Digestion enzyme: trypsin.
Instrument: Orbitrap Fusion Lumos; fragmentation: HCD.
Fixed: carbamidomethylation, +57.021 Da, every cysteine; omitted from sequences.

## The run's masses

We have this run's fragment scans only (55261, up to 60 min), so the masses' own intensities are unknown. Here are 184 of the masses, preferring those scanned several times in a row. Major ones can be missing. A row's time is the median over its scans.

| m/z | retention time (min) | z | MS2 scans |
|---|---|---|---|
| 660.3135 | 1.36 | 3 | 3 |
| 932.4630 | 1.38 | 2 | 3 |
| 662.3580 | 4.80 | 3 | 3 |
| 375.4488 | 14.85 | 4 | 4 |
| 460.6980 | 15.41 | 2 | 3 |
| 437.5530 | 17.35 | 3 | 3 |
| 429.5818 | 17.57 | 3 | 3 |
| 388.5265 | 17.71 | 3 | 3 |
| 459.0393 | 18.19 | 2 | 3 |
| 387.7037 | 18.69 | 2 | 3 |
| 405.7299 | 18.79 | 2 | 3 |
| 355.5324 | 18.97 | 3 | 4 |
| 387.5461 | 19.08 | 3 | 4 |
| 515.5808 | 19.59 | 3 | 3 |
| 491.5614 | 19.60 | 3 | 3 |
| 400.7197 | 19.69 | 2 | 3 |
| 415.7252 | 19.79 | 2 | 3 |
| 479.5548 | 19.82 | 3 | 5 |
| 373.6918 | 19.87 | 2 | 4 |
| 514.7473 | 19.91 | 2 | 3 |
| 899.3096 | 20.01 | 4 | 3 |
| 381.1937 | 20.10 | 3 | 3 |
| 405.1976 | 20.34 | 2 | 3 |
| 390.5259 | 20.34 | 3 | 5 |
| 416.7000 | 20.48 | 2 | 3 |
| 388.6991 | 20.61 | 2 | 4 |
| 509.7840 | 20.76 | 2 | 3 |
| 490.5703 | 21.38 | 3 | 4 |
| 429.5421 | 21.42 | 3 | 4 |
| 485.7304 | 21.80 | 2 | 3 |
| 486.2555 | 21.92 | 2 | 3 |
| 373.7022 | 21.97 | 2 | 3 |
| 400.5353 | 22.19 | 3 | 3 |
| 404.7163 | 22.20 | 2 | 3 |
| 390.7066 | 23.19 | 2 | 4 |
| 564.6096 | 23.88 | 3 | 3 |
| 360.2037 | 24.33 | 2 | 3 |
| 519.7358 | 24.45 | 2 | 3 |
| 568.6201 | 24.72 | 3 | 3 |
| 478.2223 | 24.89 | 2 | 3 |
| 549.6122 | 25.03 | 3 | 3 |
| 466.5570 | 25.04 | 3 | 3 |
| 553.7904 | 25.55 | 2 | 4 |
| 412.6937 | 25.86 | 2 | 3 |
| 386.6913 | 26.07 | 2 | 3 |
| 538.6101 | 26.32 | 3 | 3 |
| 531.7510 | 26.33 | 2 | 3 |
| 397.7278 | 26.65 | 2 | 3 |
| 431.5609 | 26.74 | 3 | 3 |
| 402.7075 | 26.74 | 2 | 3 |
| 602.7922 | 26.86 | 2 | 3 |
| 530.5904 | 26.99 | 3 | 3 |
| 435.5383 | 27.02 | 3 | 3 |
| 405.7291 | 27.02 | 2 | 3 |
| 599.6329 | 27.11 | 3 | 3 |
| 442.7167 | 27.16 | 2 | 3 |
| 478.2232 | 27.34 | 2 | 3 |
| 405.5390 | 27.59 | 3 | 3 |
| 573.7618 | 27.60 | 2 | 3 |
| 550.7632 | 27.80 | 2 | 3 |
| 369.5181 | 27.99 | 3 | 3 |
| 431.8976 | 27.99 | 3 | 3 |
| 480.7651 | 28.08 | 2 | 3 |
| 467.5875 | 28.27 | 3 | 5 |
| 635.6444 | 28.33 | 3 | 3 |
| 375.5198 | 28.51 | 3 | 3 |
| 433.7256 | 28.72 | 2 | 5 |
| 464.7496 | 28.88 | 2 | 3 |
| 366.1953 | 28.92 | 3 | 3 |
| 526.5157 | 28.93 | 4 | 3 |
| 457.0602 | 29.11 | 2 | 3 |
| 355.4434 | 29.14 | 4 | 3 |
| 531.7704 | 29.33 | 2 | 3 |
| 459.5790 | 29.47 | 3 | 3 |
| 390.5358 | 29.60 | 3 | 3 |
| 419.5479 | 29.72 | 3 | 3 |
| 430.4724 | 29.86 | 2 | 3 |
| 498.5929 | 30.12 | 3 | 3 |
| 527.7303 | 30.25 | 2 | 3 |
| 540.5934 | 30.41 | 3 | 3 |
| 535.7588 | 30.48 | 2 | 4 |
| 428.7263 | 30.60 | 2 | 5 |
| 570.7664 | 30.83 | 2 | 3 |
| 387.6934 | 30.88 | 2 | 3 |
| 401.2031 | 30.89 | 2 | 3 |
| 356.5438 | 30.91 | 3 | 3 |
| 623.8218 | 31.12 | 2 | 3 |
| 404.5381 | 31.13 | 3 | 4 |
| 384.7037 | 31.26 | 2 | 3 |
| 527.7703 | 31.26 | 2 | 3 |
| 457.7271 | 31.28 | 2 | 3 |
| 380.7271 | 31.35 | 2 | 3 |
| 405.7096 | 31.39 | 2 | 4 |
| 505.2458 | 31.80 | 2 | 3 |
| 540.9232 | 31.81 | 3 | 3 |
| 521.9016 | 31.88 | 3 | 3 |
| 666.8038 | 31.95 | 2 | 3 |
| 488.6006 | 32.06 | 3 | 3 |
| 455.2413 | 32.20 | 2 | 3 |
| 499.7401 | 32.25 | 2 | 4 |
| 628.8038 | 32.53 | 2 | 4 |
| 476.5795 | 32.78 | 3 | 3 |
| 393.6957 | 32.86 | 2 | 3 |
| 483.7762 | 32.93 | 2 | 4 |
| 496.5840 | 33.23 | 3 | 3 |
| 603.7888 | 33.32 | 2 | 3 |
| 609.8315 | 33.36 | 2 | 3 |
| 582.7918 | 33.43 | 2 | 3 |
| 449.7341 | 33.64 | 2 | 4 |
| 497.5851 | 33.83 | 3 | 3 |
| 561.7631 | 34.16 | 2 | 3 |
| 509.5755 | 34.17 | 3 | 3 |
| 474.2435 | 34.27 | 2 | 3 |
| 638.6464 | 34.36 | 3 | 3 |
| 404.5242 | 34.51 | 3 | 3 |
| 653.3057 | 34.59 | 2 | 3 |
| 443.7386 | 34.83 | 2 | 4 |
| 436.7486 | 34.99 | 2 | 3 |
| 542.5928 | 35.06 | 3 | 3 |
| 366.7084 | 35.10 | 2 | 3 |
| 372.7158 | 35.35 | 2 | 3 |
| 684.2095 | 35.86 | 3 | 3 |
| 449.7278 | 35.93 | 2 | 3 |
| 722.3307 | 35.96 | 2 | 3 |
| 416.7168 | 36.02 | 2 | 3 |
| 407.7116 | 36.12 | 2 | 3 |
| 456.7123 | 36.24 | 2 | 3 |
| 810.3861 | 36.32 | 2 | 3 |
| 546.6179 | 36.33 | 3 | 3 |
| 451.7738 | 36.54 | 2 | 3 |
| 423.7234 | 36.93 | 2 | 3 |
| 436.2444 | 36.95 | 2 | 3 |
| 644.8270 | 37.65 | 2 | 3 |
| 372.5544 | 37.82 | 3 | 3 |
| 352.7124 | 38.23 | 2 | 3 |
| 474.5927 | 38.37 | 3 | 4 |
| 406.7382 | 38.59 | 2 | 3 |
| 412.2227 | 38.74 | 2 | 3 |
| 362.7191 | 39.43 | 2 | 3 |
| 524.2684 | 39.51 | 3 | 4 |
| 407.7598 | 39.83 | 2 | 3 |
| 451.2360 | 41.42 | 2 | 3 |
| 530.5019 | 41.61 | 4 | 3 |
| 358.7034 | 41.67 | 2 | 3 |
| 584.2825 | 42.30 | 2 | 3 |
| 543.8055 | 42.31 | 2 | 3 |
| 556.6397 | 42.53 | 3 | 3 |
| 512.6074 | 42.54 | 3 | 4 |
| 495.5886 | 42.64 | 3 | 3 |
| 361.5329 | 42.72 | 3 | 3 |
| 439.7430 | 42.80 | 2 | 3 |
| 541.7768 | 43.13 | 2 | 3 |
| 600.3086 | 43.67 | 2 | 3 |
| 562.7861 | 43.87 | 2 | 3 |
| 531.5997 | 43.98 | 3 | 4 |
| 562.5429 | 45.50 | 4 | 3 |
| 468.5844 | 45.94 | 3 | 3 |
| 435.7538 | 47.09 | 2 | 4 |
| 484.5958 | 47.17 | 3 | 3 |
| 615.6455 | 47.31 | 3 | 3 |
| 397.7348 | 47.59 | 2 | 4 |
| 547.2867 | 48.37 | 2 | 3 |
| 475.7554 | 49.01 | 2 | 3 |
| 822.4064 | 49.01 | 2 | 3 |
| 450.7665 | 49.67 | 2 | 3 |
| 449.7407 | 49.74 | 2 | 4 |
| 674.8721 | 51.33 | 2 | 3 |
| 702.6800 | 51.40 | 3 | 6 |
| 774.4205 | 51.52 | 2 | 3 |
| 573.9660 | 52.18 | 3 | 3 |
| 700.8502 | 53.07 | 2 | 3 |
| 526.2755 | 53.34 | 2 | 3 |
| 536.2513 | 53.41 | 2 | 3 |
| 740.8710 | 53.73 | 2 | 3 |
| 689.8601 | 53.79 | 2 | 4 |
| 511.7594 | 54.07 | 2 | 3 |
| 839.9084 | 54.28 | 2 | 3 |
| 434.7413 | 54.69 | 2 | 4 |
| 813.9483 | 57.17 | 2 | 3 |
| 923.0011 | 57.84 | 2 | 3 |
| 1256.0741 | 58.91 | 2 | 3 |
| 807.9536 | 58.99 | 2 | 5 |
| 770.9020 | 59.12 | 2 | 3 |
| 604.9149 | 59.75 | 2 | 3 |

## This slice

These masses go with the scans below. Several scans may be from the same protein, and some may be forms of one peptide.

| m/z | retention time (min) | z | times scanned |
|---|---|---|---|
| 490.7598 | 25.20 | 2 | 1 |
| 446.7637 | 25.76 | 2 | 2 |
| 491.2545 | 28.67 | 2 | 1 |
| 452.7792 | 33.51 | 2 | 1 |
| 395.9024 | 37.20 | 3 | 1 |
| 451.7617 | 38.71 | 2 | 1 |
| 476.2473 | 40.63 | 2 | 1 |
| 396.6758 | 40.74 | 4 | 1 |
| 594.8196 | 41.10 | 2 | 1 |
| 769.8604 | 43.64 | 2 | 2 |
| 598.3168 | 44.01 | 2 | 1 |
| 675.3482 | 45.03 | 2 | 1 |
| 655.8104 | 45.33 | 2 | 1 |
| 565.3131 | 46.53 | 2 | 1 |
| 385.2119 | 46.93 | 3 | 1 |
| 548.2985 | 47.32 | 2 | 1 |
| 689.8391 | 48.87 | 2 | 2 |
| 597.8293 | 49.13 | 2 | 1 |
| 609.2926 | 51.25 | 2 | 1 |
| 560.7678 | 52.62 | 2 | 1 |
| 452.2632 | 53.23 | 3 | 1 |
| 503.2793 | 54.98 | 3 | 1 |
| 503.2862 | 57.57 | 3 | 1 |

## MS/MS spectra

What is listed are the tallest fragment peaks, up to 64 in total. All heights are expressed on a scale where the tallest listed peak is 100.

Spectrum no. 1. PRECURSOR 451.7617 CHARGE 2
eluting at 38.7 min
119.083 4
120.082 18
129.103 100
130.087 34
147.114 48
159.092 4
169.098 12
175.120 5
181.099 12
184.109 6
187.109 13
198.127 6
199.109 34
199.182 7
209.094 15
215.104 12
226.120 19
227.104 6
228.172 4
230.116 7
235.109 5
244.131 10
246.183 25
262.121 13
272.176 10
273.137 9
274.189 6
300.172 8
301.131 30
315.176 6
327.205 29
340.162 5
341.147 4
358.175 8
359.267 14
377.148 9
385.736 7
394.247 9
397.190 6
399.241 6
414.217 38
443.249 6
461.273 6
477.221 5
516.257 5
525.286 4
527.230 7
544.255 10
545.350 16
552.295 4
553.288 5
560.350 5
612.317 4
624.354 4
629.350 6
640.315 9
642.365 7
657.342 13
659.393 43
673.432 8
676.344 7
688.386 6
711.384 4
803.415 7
Match: DKNWLVK (confident)
Peak assignments: y1-H2O = 129.103, y1 = 147.114, y5 = 659.393, int(NWL) = 414.217, y1-NH3 = 130.087, y2 = 246.183, b2-H2O = 226.120, y4 = 545.350, y3 = 359.267, b5 = 657.342, b4 = 544.255, b2 = 244.131, b5-NH3 = 640.315, y6 2+ = 394.247, b3 = 358.175, y6-NH3 2+ = 385.736, b4-NH3 = 527.230, y5-NH3 = 642.365, a5 = 629.350, int(WLV) = 399.241, precursor-NH3 2+ = 443.249, b2-NH3 = 227.104, b3-H2O = 340.162, y2-H2O = 228.172, b3-NH3 = 341.147, immonium W = 159.092

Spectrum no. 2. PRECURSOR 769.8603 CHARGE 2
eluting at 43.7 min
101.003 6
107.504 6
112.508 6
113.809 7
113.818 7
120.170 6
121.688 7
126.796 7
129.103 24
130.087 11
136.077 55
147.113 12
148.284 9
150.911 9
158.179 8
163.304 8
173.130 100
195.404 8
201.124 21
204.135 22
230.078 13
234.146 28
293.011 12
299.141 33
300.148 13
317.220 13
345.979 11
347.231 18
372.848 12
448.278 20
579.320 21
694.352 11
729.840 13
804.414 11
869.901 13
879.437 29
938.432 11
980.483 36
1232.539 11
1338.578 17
Match: SIDNETGQN[+0.9840]MTISK (probable) / SIDNETGQ[+0.9840]NMTISK (unlikely)
The peaks do not settle the modification site.
Peak assignments, assuming the first: a2 = 173.130, y9 = 980.483, y8 = 879.437, y2 = 234.146, y1-H2O = 129.103, y5 = 579.320, b2 = 201.124, y4 = 448.278, y3 = 347.231, y12 = 1338.578, int(DN) = 230.078, y1 = 147.113, y6 = 694.352, y1-NH3 = 130.087

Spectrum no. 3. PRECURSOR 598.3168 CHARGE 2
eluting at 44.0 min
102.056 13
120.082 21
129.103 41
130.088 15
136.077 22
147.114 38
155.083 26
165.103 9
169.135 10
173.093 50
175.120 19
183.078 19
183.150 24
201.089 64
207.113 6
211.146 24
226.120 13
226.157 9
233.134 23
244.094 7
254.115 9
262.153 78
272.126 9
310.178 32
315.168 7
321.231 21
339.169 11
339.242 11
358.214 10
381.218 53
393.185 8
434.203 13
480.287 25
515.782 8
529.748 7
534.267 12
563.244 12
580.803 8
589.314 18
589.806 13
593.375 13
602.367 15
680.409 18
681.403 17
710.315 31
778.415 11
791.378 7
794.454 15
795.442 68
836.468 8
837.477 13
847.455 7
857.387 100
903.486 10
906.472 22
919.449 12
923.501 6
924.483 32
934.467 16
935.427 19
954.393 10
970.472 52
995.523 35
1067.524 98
Match: KPIFFEGDSR (confident)
Peak assignments: y7 = 857.387, y9 = 1067.524, y2 = 262.153, y8 = 970.472, y6 = 710.315, b3-H2O = 321.231, immonium F = 120.082, y1 = 175.120, precursor-H2O 2+ = 589.314, b8 = 934.467, precursor-NH3 2+ = 589.806, immonium E = 102.056, y4 = 434.203, y5 = 563.244, y9 2+ = 534.267, b3 = 339.242, int(PIF) = 358.214, b2 = 226.157

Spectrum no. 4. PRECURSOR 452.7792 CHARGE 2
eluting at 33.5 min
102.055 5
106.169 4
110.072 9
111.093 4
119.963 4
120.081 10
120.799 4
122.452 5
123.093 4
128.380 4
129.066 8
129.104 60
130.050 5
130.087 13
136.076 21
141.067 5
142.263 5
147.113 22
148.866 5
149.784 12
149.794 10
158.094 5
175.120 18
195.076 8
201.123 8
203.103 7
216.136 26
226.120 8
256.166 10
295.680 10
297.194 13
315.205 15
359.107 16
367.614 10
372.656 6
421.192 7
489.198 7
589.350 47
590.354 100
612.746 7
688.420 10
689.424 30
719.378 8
Match: KSVVESKK (unlikely) / SKVPAFVR selected as M+1 (unlikely)
More than one sequence is compatible with the scan.
Peak assignments, assuming the first: y5 = 590.354, y1-H2O = 129.104, y6 = 689.424, b2 = 216.136, y1 = 147.113, b3 = 315.205, b3-H2O = 297.194, y1-NH3 = 130.087, y5 2+ = 295.680, immonium E = 102.055

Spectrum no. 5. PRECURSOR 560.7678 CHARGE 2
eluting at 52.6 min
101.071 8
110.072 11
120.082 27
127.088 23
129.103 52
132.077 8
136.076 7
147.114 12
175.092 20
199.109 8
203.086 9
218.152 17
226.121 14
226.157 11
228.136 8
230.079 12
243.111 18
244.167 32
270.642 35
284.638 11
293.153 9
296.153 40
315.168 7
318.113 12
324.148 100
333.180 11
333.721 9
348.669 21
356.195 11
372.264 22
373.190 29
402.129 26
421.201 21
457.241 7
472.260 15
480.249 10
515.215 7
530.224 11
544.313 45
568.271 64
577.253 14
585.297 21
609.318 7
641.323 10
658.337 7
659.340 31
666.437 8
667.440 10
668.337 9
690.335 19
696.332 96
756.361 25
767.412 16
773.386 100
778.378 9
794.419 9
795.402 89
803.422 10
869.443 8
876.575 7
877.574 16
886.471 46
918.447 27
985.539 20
Match: AMDLLDEEGK (probable)
Peak assignments: y1-H2O = 129.103, y8 = 918.447, a2 = 175.092, y6 = 690.335, y5 = 577.253, b3 = 318.113, y1 = 147.114, y3 = 333.180, y7 = 803.422, b2 = 203.086, y3-H2O = 315.168

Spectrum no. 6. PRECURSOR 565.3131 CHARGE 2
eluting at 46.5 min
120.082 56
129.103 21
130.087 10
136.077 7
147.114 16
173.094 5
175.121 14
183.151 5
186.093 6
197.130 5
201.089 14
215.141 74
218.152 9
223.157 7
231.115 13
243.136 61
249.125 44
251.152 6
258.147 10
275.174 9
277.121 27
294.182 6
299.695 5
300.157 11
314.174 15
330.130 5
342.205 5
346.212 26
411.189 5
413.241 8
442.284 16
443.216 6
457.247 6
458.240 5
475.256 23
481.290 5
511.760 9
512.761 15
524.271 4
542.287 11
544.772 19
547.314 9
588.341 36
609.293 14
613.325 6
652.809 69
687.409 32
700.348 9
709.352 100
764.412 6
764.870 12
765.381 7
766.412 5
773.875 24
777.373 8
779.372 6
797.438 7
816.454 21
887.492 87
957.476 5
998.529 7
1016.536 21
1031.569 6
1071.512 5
Match: LEAEVLEAQK (confident)
Peak assignments: y8 = 887.492, a2 = 215.141, b2 = 243.136, y5 = 588.341, y6 = 687.409, y3 = 346.212, y4 = 475.256, y7 = 816.454, y1-H2O = 129.103, y9 = 1016.536, y1 = 147.114, b3 = 314.174, int(EA) = 201.089, int(AEV) = 300.157, b5 = 542.287, y1-NH3 = 130.087, y2-NH3 = 258.147, y2 = 275.174, int(AEVL) = 413.241, y9-H2O = 998.529, b4 = 443.216, y4-H2O = 457.247, int(EA-CO) = 173.094, b7-H2O = 766.412, int(EVL) = 342.205, b5-H2O = 524.271

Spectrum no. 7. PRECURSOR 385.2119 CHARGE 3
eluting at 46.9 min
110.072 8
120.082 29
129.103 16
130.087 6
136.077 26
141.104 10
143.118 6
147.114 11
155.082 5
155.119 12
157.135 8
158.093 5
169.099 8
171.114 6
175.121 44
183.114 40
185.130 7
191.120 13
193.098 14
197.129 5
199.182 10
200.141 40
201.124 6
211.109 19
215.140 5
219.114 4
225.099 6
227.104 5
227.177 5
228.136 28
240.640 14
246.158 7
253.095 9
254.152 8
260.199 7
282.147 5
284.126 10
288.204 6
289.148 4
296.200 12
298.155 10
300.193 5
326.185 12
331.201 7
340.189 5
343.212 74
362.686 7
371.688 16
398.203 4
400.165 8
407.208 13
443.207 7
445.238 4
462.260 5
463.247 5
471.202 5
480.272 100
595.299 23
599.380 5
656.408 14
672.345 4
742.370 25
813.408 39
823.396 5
Match: LNIAFDHPAR (confident)
Peak assignments: y4 = 480.272, y3 = 343.212, y1 = 175.121, a2 = 200.141, y7 = 813.408, immonium F = 120.082, b2 = 228.136, y6 = 742.370, y5 = 595.299, b2-NH3 = 211.109, y6 2+ = 371.688, y4 2+ = 240.640, int(AF-CO) = 191.120, y7 2+ = 407.208, y3-NH3 = 326.185, int(PA-CO) = 141.104, y5 2+ = 298.155, int(DH) = 253.095, int(IA-CO) = 157.135, int(FDH) = 400.165, int(PA) = 169.099, immonium H = 110.072, int(IA) = 185.130, y6-H2O 2+ = 362.686, y2 = 246.158, int(DH-CO) = 225.099, y4-H2O = 462.260, y4-NH3 = 463.247, y1-NH3 = 158.093, int(AFDH) = 471.202, y5-H2O 2+ = 289.148, y7-H2O 2+ = 398.203, int(AF) = 219.114

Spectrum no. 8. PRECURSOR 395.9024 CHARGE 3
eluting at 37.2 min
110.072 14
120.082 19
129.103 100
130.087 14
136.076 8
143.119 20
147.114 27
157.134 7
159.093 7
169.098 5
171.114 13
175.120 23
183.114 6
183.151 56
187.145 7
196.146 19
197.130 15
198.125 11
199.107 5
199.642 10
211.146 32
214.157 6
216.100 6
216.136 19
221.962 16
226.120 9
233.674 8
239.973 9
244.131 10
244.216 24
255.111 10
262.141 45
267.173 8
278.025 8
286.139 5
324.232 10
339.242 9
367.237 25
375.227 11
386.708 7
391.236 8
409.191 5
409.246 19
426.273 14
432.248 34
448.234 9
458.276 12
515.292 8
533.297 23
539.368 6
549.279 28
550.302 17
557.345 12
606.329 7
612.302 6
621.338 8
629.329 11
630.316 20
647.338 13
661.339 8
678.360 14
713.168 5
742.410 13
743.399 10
Match: SKPILNTGLDK (confident)
Peak assignments: y1-H2O = 129.103, y2 = 262.141, y4 = 432.248, y1 = 147.114, y5 = 533.297, y6-NH3 = 630.316, b4-NH3 = 409.246, b2 = 216.136, y1-NH3 = 130.087, b4 = 426.273, y7-H2O = 742.410, y6 = 647.338, y6-H2O = 629.329, y3 = 375.227, b2-H2O = 198.125, y7-NH3 = 743.399, int(PIL) = 324.232, y2-H2O = 244.131, int(KPI) = 339.242, b2-NH3 = 199.107, int(GLD) = 286.139

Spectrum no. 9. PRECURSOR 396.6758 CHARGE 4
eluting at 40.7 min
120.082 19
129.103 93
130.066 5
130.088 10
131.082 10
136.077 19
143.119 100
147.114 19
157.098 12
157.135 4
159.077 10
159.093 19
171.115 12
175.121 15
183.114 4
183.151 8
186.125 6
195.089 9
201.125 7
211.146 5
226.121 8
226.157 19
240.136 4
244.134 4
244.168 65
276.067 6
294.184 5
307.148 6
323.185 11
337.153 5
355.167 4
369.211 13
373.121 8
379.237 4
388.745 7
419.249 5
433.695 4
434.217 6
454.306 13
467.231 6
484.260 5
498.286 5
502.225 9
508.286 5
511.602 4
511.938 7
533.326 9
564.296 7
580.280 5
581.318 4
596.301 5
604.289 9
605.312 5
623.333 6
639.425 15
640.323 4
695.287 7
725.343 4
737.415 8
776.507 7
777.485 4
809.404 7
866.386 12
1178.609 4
Match: GTYQMHFDHYER (confident)
Peak assignments: immonium Y = 136.077, immonium F = 120.082, y1 = 175.121, y6 = 866.386, b2 = 159.077, a2 = 131.082, y7 2+ = 502.225, y4 = 604.289, y3 = 467.231, y6 2+ = 433.695

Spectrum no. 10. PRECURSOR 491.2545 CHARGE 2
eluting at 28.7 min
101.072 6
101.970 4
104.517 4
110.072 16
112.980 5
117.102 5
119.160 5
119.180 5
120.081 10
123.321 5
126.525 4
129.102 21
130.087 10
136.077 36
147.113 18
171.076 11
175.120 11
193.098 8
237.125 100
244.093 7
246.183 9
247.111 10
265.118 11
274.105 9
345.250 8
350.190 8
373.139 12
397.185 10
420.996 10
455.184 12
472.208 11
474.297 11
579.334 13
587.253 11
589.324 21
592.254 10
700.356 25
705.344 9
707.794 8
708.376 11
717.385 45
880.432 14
Match: TYQDQ[+0.9840]VVK (confident)
Peak assignments: a2 = 237.125, y6 = 717.385, immonium Y = 136.077, y6-NH3 = 700.356, y5 = 589.324, y1-H2O = 129.102, y1 = 147.113, y7 = 880.432, int(QDQ[+0.9840]) = 373.139, y4 = 474.297, b2 = 265.118, int(QDQ[+0.9840]V) = 472.208, y1-NH3 = 130.087, b2-H2O = 247.111, y2 = 246.183, y3 = 345.250, y6-H2O 2+ = 350.190, int(QD) = 244.093, immonium Q = 101.072

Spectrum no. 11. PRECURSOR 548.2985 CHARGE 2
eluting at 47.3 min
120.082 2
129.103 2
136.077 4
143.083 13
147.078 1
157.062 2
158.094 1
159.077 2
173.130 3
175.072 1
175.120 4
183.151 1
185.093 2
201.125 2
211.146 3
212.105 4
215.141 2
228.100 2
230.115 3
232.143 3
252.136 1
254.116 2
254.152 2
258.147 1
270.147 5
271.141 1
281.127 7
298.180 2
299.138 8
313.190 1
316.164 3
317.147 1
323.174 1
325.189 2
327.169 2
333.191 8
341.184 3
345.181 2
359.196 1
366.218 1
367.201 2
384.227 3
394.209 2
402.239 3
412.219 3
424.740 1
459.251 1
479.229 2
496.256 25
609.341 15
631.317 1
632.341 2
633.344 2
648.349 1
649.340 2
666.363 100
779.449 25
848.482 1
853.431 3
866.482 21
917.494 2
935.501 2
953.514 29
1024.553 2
Match: AASSLGLYTGR (confident)
Peak assignments: y6 = 666.363, y9 = 953.514, y7 = 779.449, y4 = 496.256, y8 = 866.482, y5 = 609.341, b2 = 143.083, b4-H2O = 299.138, y3 = 333.191, immonium Y = 136.077, y1 = 175.120, b3-H2O = 212.105, b3 = 230.115, y3-NH3 = 316.164, int(SL-CO) = 173.130, y2 = 232.143, b5-H2O = 412.219, y6-NH3 = 649.340, y9-H2O = 935.501, y4-NH3 = 479.229, int(SL) = 201.125, int(SS-H2O) = 157.062, y10 = 1024.553, int(AS) = 159.077, int(SSLG) = 345.181, int(SS-CO) = 147.078, b4 = 317.147, int(SS) = 175.072, y1-NH3 = 158.094, int(SLG) = 258.147, y8-H2O 2+ = 424.740, int(ASSL) = 359.196, y6-H2O = 648.349

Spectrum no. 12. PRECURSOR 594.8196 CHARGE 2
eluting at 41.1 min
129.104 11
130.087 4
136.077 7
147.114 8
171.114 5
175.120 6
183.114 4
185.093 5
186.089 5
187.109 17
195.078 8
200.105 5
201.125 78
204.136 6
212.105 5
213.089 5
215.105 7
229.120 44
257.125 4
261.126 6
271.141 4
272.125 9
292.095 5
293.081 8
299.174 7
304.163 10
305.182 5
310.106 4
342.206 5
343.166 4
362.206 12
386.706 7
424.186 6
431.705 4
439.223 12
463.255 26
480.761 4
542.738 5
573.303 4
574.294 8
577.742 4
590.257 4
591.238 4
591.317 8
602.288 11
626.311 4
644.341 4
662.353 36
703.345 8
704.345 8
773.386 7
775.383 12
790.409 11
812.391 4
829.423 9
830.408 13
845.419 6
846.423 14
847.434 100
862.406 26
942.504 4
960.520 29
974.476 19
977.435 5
Match: DIIGQAQTGTGK (confident)
Peak assignments: y9 = 847.434, a2 = 201.125, b2 = 229.120, y7 = 662.353, y10 = 960.520, y5 = 463.255, y2-NH3 = 187.109, y9-NH3 = 830.408, y4 = 362.206, y8 = 790.409, y1-H2O = 129.104, y9-H2O = 829.423, y6-NH3 = 574.294, y1 = 147.114, y6 = 591.317, int(IGQ) = 299.174, y8-H2O 2+ = 386.706, y8-NH3 = 773.386, y2 = 204.136, int(QA) = 200.105, y3 = 305.182, b3 = 342.206, int(IG) = 171.114, int(GQ) = 186.089, int(GQA) = 257.125, y6-H2O = 573.303, y10-H2O = 942.504, y7-H2O = 644.341, y10 2+ = 480.761, y1-NH3 = 130.087
Probably mixed in: NPDPYYYEK [z=2] - b2 = 212.105, b4 = 424.186, y3 = 439.223, y4 = 602.288, y6 = 862.406, y7 = 977.435

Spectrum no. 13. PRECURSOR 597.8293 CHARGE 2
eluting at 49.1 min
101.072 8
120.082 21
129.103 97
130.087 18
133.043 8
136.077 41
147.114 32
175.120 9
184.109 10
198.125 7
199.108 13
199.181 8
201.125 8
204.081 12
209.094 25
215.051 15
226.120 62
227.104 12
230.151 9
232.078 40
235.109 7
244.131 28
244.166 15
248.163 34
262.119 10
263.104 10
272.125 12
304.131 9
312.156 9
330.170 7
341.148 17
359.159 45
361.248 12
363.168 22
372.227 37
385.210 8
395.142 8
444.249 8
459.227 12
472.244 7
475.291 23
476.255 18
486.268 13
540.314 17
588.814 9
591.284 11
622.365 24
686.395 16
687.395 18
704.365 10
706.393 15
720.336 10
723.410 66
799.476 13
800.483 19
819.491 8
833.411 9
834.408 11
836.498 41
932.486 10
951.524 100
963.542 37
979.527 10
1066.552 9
Match: DKDITFNITK (confident)
Peak assignments: y8 = 951.524, y1-H2O = 129.103, y6 = 723.410, b2-H2O = 226.120, b3 = 359.159, y7 = 836.498, y2 = 248.163, y1 = 147.114, b2 = 244.131, y5 = 622.365, y4 = 475.291, int(TFN) = 363.168, immonium F = 120.082, y1-NH3 = 130.087, int(ITFN) = 476.255, y9 2+ = 540.314, b3-H2O = 341.148, b2-NH3 = 227.104, y3 = 361.248, b7 = 834.408, int(FN) = 262.119, y2-H2O = 230.151, int(DIT-H2O) = 312.156, a4 = 444.249, b4 = 472.244, int(DIT) = 330.170
Probably mixed in: ACYLSINPQK [z=2] - b2 = 232.078, y3 = 372.227, b3 = 395.142, y4 = 486.268, y7 = 799.476

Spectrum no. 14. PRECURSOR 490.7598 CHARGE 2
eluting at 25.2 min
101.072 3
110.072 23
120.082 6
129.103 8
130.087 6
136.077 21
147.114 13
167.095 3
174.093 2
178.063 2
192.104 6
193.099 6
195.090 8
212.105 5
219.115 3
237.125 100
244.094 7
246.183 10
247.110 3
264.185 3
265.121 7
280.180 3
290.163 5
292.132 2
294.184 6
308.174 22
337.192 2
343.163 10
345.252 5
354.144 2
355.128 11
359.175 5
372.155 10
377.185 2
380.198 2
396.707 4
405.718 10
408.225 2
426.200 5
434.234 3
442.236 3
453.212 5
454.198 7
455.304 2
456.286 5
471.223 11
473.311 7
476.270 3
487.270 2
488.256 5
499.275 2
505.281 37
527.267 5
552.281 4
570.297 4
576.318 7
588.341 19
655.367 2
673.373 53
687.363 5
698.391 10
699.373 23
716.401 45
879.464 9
Against scan 10, this peptide measures about 0.99 Da lighter. Recurring here: scan 10's b2, y1, y2 and y3. Moved by the same mass: scan 10's y4 to 473.311, y5 to 588.341, y6 to 716.401.
Match: TYQDQVVK (confident)
Peak assignments: a2 = 237.125, y6 = 716.401, y6-NH3 = 699.373, immonium Y = 136.077, y5 = 588.341, y1 = 147.114, int(QDQV) = 471.223, int(QDQ) = 372.155, y6-H2O = 698.391, y2 = 246.183, int(DQV) = 343.163, y7 = 879.464, y1-H2O = 129.103, int(QD) = 244.094, b2 = 265.121, y4 = 473.311, y1-NH3 = 130.087, y3 = 345.252, y4-NH3 = 456.286, immonium Q = 101.072, b2-H2O = 247.110, int(DQVV) = 442.236, int(YQ) = 292.132, y4-H2O = 455.304
Probably mixed in: IGHPAPNFK [z=2] - y2 = 294.184, b3 = 308.174, y3 = 408.225, y4 = 505.281, y5 = 576.318, y6 = 673.373, b7 = 687.363

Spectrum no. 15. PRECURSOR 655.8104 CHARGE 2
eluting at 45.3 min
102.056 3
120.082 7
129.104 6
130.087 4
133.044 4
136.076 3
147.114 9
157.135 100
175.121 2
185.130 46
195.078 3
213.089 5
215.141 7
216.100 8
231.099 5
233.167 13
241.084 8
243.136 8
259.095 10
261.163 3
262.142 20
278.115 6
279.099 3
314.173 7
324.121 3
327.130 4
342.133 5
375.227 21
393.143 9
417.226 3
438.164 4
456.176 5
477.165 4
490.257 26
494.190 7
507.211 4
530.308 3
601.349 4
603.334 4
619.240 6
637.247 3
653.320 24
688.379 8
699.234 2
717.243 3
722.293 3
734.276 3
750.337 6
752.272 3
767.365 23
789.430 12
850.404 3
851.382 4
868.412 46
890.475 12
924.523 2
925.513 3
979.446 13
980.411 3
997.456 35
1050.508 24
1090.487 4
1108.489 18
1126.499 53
Match: ALEETNYDLDK (probable)
Peak assignments: a2 = 157.135, y9 = 1126.499, y7 = 868.412, b2 = 185.130, y8 = 997.456, y4 = 490.257, y5 = 653.320, y6 = 767.365, y3 = 375.227, y2 = 262.142, y9-H2O = 1108.489, y8-H2O = 979.446, int(EE) = 259.095, y1 = 147.114, int(NYD) = 393.143, int(LE) = 243.136, int(TN) = 216.100, int(EE-H2O) = 241.084, b3 = 314.173, int(TNYD) = 494.190, int(LE-CO) = 215.141, y6-NH3 = 750.337, y1-H2O = 129.104, int(NY) = 278.115, int(ET) = 231.099, int(ET-H2O) = 213.089, int(YDLD) = 507.211, y7-NH3 = 851.382, y1-NH3 = 130.087, immonium E = 102.056, immonium Y = 136.076, y7-H2O = 850.404, int(YD) = 279.099
Probably mixed in: FICTTSAIQNR [z=2] - y1 = 175.121, b2 = 261.163, y3 = 417.226, y4 = 530.308, y5 = 601.349, y6 = 688.379, y7 = 789.430, y8 = 890.475, y9 = 1050.508

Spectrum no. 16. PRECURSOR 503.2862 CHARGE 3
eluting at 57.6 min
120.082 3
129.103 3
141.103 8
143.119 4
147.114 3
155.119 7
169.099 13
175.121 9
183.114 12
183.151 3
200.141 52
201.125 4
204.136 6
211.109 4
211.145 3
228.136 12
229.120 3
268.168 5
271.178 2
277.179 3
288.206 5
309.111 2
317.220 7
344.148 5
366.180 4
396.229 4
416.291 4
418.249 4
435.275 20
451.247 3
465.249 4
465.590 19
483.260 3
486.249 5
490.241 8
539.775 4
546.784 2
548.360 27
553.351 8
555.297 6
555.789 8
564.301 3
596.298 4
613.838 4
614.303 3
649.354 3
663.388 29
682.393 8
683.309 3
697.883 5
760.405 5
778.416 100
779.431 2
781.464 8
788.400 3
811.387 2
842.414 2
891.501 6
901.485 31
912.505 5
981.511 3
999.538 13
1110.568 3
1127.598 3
Match: IPAVQSMVEHVLGK (confident)
Peak assignments: y13 3+ = 465.590, y9 = 999.538, y6 = 682.393, y7 = 781.464, y10-NH3 2+ = 555.789, y5 = 553.351, y3 = 317.220, y2 = 204.136, y10-H2O 2+ = 555.297, y8 = 912.505, y13 2+ = 697.883, y4 = 416.291, y11 2+ = 613.838, y10 = 1127.598, y10-NH3 = 1110.568, y1-H2O = 129.103, y12 2+ = 649.354, y1 = 147.114, a2 = 183.151, y5 2+ = 277.179, b2 = 211.145, y10 2+ = 564.301, b10 2+ = 546.784
Probably mixed in: NLDDIFLR [z=2] - y1 = 175.121, b2 = 228.136, y2 = 288.206, y3 = 435.275, y4 = 548.360, y5 = 663.388, y6 = 778.416, y7 = 891.501

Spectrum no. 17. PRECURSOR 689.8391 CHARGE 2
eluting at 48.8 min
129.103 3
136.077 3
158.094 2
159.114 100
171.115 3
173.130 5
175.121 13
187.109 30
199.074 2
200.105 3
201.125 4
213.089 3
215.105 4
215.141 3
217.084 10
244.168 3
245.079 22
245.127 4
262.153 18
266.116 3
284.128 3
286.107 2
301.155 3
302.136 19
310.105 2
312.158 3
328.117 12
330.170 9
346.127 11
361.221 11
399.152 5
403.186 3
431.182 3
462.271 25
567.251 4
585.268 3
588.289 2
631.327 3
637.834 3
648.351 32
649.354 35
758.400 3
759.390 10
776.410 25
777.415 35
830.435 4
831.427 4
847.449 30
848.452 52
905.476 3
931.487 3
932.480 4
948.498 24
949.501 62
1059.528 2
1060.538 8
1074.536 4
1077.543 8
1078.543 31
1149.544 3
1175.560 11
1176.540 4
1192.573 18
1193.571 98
Match: SVDETAQWTVSR (confident)
Peak assignments: a2 = 159.114, y5 = 648.351, b2 = 187.109, y7 = 847.449, y6 = 776.410, y4 = 462.271, y8 = 948.498, int(DE) = 245.079, b3 = 302.136, y10 = 1192.573, y2 = 262.153, y1 = 175.121, int(DET-H2O) = 328.117, y3 = 361.221, int(DET) = 346.127, int(DE-CO) = 217.084, y6-NH3 = 759.390, y9 = 1077.543, int(TV-CO) = 173.130, int(TV) = 201.125, y2-NH3 = 245.127, int(VD) = 215.105, a4 = 403.186, b4 = 431.182, int(AQ) = 200.105, b3-H2O = 284.128, y5-NH3 = 631.327, y6-H2O = 758.400, int(TAQ) = 301.155, y1-NH3 = 158.094, y9-H2O = 1059.528

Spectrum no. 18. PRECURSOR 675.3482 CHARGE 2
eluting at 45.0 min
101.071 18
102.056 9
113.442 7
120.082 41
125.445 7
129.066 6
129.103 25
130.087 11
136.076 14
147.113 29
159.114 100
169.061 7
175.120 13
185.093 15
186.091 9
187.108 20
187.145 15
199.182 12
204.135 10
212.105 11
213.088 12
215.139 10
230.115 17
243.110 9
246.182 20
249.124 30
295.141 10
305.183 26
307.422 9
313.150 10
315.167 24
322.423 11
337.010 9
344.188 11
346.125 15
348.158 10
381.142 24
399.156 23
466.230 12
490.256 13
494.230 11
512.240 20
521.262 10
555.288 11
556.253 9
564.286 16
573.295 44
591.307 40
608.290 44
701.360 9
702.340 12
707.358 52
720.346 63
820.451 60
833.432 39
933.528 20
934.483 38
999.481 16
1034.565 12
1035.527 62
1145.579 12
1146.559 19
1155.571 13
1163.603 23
Match: EGETIIVSSETGK (confident)
Peak assignments: y8 = 820.451, y7 = 707.358, y6 = 608.290, y1 = 147.113, y3 = 305.183, y1-H2O = 129.103, b4-H2O = 399.156, y9 = 933.528, b5-H2O = 512.240, y2-NH3 = 187.108, b11 = 1146.559, y10 = 1034.565, y1-NH3 = 130.087, y2 = 204.135, y5 = 521.262, a1 = 102.056, b2-H2O = 169.061

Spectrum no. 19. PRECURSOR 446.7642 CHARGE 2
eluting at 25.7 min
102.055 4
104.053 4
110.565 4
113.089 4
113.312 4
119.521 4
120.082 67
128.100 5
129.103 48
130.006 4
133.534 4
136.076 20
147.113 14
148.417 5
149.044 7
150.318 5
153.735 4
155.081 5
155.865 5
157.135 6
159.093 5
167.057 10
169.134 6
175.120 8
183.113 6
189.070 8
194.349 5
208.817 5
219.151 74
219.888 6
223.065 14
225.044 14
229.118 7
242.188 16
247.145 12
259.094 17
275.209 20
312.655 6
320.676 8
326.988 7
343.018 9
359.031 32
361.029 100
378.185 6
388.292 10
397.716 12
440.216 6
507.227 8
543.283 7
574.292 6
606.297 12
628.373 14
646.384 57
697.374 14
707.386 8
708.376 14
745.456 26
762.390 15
Match: FVEELKK (probable)
Peak assignments: a2 = 219.151, immonium F = 120.082, y5 = 646.384, y1-H2O = 129.103, y6 = 745.456, y2 = 275.209, y1 = 147.113, y5-H2O = 628.373, b2 = 247.145, y3 = 388.292, immonium E = 102.055

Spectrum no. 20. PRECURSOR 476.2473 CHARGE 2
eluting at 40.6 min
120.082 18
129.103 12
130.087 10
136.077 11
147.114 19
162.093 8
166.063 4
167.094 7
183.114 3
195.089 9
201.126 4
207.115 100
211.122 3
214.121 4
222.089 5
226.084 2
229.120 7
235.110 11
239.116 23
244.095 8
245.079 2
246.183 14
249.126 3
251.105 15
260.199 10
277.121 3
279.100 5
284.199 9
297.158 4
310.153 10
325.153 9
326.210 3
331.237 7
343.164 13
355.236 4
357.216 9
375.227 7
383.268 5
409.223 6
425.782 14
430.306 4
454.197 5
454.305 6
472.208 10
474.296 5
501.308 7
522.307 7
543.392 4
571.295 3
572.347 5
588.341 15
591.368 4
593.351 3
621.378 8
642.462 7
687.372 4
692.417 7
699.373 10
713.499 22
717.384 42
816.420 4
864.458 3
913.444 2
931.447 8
Match: SFENVEVK (confident)
Peak assignments: a2 = 207.115, y6 = 717.384, y1 = 147.114, immonium F = 120.082, y5 = 588.341, y2 = 246.183, int(ENV) = 343.164, y1-H2O = 129.103, b2 = 235.110, int(ENVE) = 472.208, y1-NH3 = 130.087, y6-H2O = 699.373, int(ENV-H2O) = 325.153, y3-H2O = 357.216, int(EN) = 244.095, int(VE) = 229.120, y3 = 375.227, y4 = 474.296, int(NV) = 214.121, int(VE-CO) = 201.126, int(FE-CO) = 249.126, int(FE) = 277.121, y7 = 864.458, int(EN-H2O) = 226.084
Probably mixed in: THAVLVALK [z=2] - b2 = 239.116, y2 = 260.199, b3 = 310.153, y3 = 331.237, b4 = 409.223, y4 = 430.306, b5 = 522.307, y5 = 543.392, b6 = 621.378, y6 = 642.462, b7 = 692.417, y7 = 713.499

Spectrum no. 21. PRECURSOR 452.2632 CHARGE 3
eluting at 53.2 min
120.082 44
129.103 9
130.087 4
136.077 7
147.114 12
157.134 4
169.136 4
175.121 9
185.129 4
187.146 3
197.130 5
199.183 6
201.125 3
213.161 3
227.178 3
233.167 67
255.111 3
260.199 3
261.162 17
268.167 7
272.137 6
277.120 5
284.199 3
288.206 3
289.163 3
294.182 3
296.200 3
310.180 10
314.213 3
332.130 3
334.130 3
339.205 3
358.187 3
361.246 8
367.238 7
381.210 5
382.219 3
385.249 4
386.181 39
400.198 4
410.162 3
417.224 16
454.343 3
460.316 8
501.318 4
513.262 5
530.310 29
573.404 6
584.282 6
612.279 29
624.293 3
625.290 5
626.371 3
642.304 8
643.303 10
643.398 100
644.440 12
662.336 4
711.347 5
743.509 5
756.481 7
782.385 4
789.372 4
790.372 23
Match: DRNPEVALVTIK (confident)
Peak assignments: b3 = 386.181, b5 = 612.279, y1 = 147.114, y6 = 644.440, y1-H2O = 129.103, y3 = 361.246, y4 = 460.316, a5 = 584.282, b2 = 272.137, y5 = 573.404, y7 = 743.509, b6 = 711.347, y1-NH3 = 130.087, b7 = 782.385, int(ALVT) = 385.249, int(VAL) = 284.199, y2 = 260.199, a3 = 358.187, b2-NH3 = 255.111, y6-NH3 2+ = 314.213

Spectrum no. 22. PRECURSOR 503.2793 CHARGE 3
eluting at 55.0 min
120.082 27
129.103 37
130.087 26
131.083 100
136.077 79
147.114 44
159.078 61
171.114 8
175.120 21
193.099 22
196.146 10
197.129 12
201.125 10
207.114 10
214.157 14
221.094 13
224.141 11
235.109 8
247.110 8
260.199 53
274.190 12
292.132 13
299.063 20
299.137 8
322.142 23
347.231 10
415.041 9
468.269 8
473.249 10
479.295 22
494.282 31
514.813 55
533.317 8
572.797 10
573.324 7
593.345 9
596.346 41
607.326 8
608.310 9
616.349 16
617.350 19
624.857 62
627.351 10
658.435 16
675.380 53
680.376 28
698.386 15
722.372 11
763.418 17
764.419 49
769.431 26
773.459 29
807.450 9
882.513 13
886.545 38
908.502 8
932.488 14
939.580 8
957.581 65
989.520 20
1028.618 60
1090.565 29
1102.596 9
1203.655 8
Match: SATGYAAIDRLELK (confident)
Peak assignments: a2 = 131.083, immonium Y = 136.077, y8 = 957.581, y11 2+ = 624.857, b2 = 159.078, y9 = 1028.618, y9 2+ = 514.813, y2 = 260.199, y12 2+ = 675.380, y1 = 147.114, y10 2+ = 596.346, y7 = 886.545, y1-H2O = 129.103, y6 = 773.459, y1-NH3 = 130.087, int(TGY) = 322.142, y8 2+ = 479.295, int(GY-CO) = 193.099, y11-NH3 2+ = 616.349, y5 = 658.435, int(GYA) = 292.132, int(GY) = 221.094, int(YA-CO) = 207.114, y8-H2O = 939.580, int(YA) = 235.109, b4-H2O = 299.137

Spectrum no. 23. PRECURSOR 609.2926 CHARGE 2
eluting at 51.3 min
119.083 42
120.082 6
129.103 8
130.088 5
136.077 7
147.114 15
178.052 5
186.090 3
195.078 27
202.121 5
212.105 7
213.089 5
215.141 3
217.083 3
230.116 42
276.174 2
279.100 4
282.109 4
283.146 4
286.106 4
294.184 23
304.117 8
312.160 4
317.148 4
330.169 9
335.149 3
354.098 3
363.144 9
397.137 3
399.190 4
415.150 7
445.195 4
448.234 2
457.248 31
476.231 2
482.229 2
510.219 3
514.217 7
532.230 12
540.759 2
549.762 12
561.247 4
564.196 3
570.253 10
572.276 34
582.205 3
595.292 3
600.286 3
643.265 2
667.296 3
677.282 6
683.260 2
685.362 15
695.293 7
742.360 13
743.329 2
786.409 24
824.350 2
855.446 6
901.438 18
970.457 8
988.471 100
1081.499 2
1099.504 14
Match: TQSDTIDYFK (confident)
Peak assignments: y8 = 988.471, b2 = 230.116, y4 = 572.276, y3 = 457.248, y6 = 786.409, y2 = 294.184, y7 = 901.438, y5 = 685.362, y1 = 147.114, y9-NH3 = 1099.504, y9-H2O 2+ = 549.762, int(DTI) = 330.169, y8-H2O = 970.457, int(SDT) = 304.117, y1-H2O = 129.103, b2-H2O = 212.105, immonium Y = 136.077, b4-NH3 = 415.150, immonium F = 120.082, b2-NH3 = 213.089, y1-NH3 = 130.088, a2 = 202.121, int(DTID) = 445.195, b3 = 317.148, int(DY) = 279.100, int(DTI-H2O) = 312.160, int(SDT-H2O) = 286.106, precursor-H2O 2+ = 600.286, int(TI) = 215.141, int(DT) = 217.083, y2-H2O = 276.174, b7-H2O = 743.329

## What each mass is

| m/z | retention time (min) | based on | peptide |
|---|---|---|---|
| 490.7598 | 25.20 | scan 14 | TYQDQVVK |
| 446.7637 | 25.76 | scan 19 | FVEELKK |
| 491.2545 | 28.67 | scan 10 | TYQDQ[+0.9840]VVK |
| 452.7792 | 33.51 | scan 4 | KSVVESKK (only a guess) |
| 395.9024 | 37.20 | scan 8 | SKPILNTGLDK |
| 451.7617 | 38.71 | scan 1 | DKNWLVK |
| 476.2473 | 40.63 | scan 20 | SFENVEVK |
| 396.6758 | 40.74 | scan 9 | GTYQMHFDHYER |
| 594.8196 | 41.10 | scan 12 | DIIGQAQTGTGK |
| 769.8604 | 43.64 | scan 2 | SIDNETGQN[+0.9840]MTISK (site uncertain) |
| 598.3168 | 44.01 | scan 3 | KPIFFEGDSR |
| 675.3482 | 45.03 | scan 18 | EGETIIVSSETGK |
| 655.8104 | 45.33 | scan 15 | ALEETNYDLDK |
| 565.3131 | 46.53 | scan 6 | LEAEVLEAQK |
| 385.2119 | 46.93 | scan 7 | LNIAFDHPAR |
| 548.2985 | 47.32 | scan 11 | AASSLGLYTGR |
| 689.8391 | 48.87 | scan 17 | SVDETAQWTVSR |
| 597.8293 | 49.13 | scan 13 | DKDITFNITK |
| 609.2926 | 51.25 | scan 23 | TQSDTIDYFK |
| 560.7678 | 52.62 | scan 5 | AMDLLDEEGK |
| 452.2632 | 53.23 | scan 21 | DRNPEVALVTIK |
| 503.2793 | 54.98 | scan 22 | SATGYAAIDRLELK |
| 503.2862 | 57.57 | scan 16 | IPAVQSMVEHVLGK |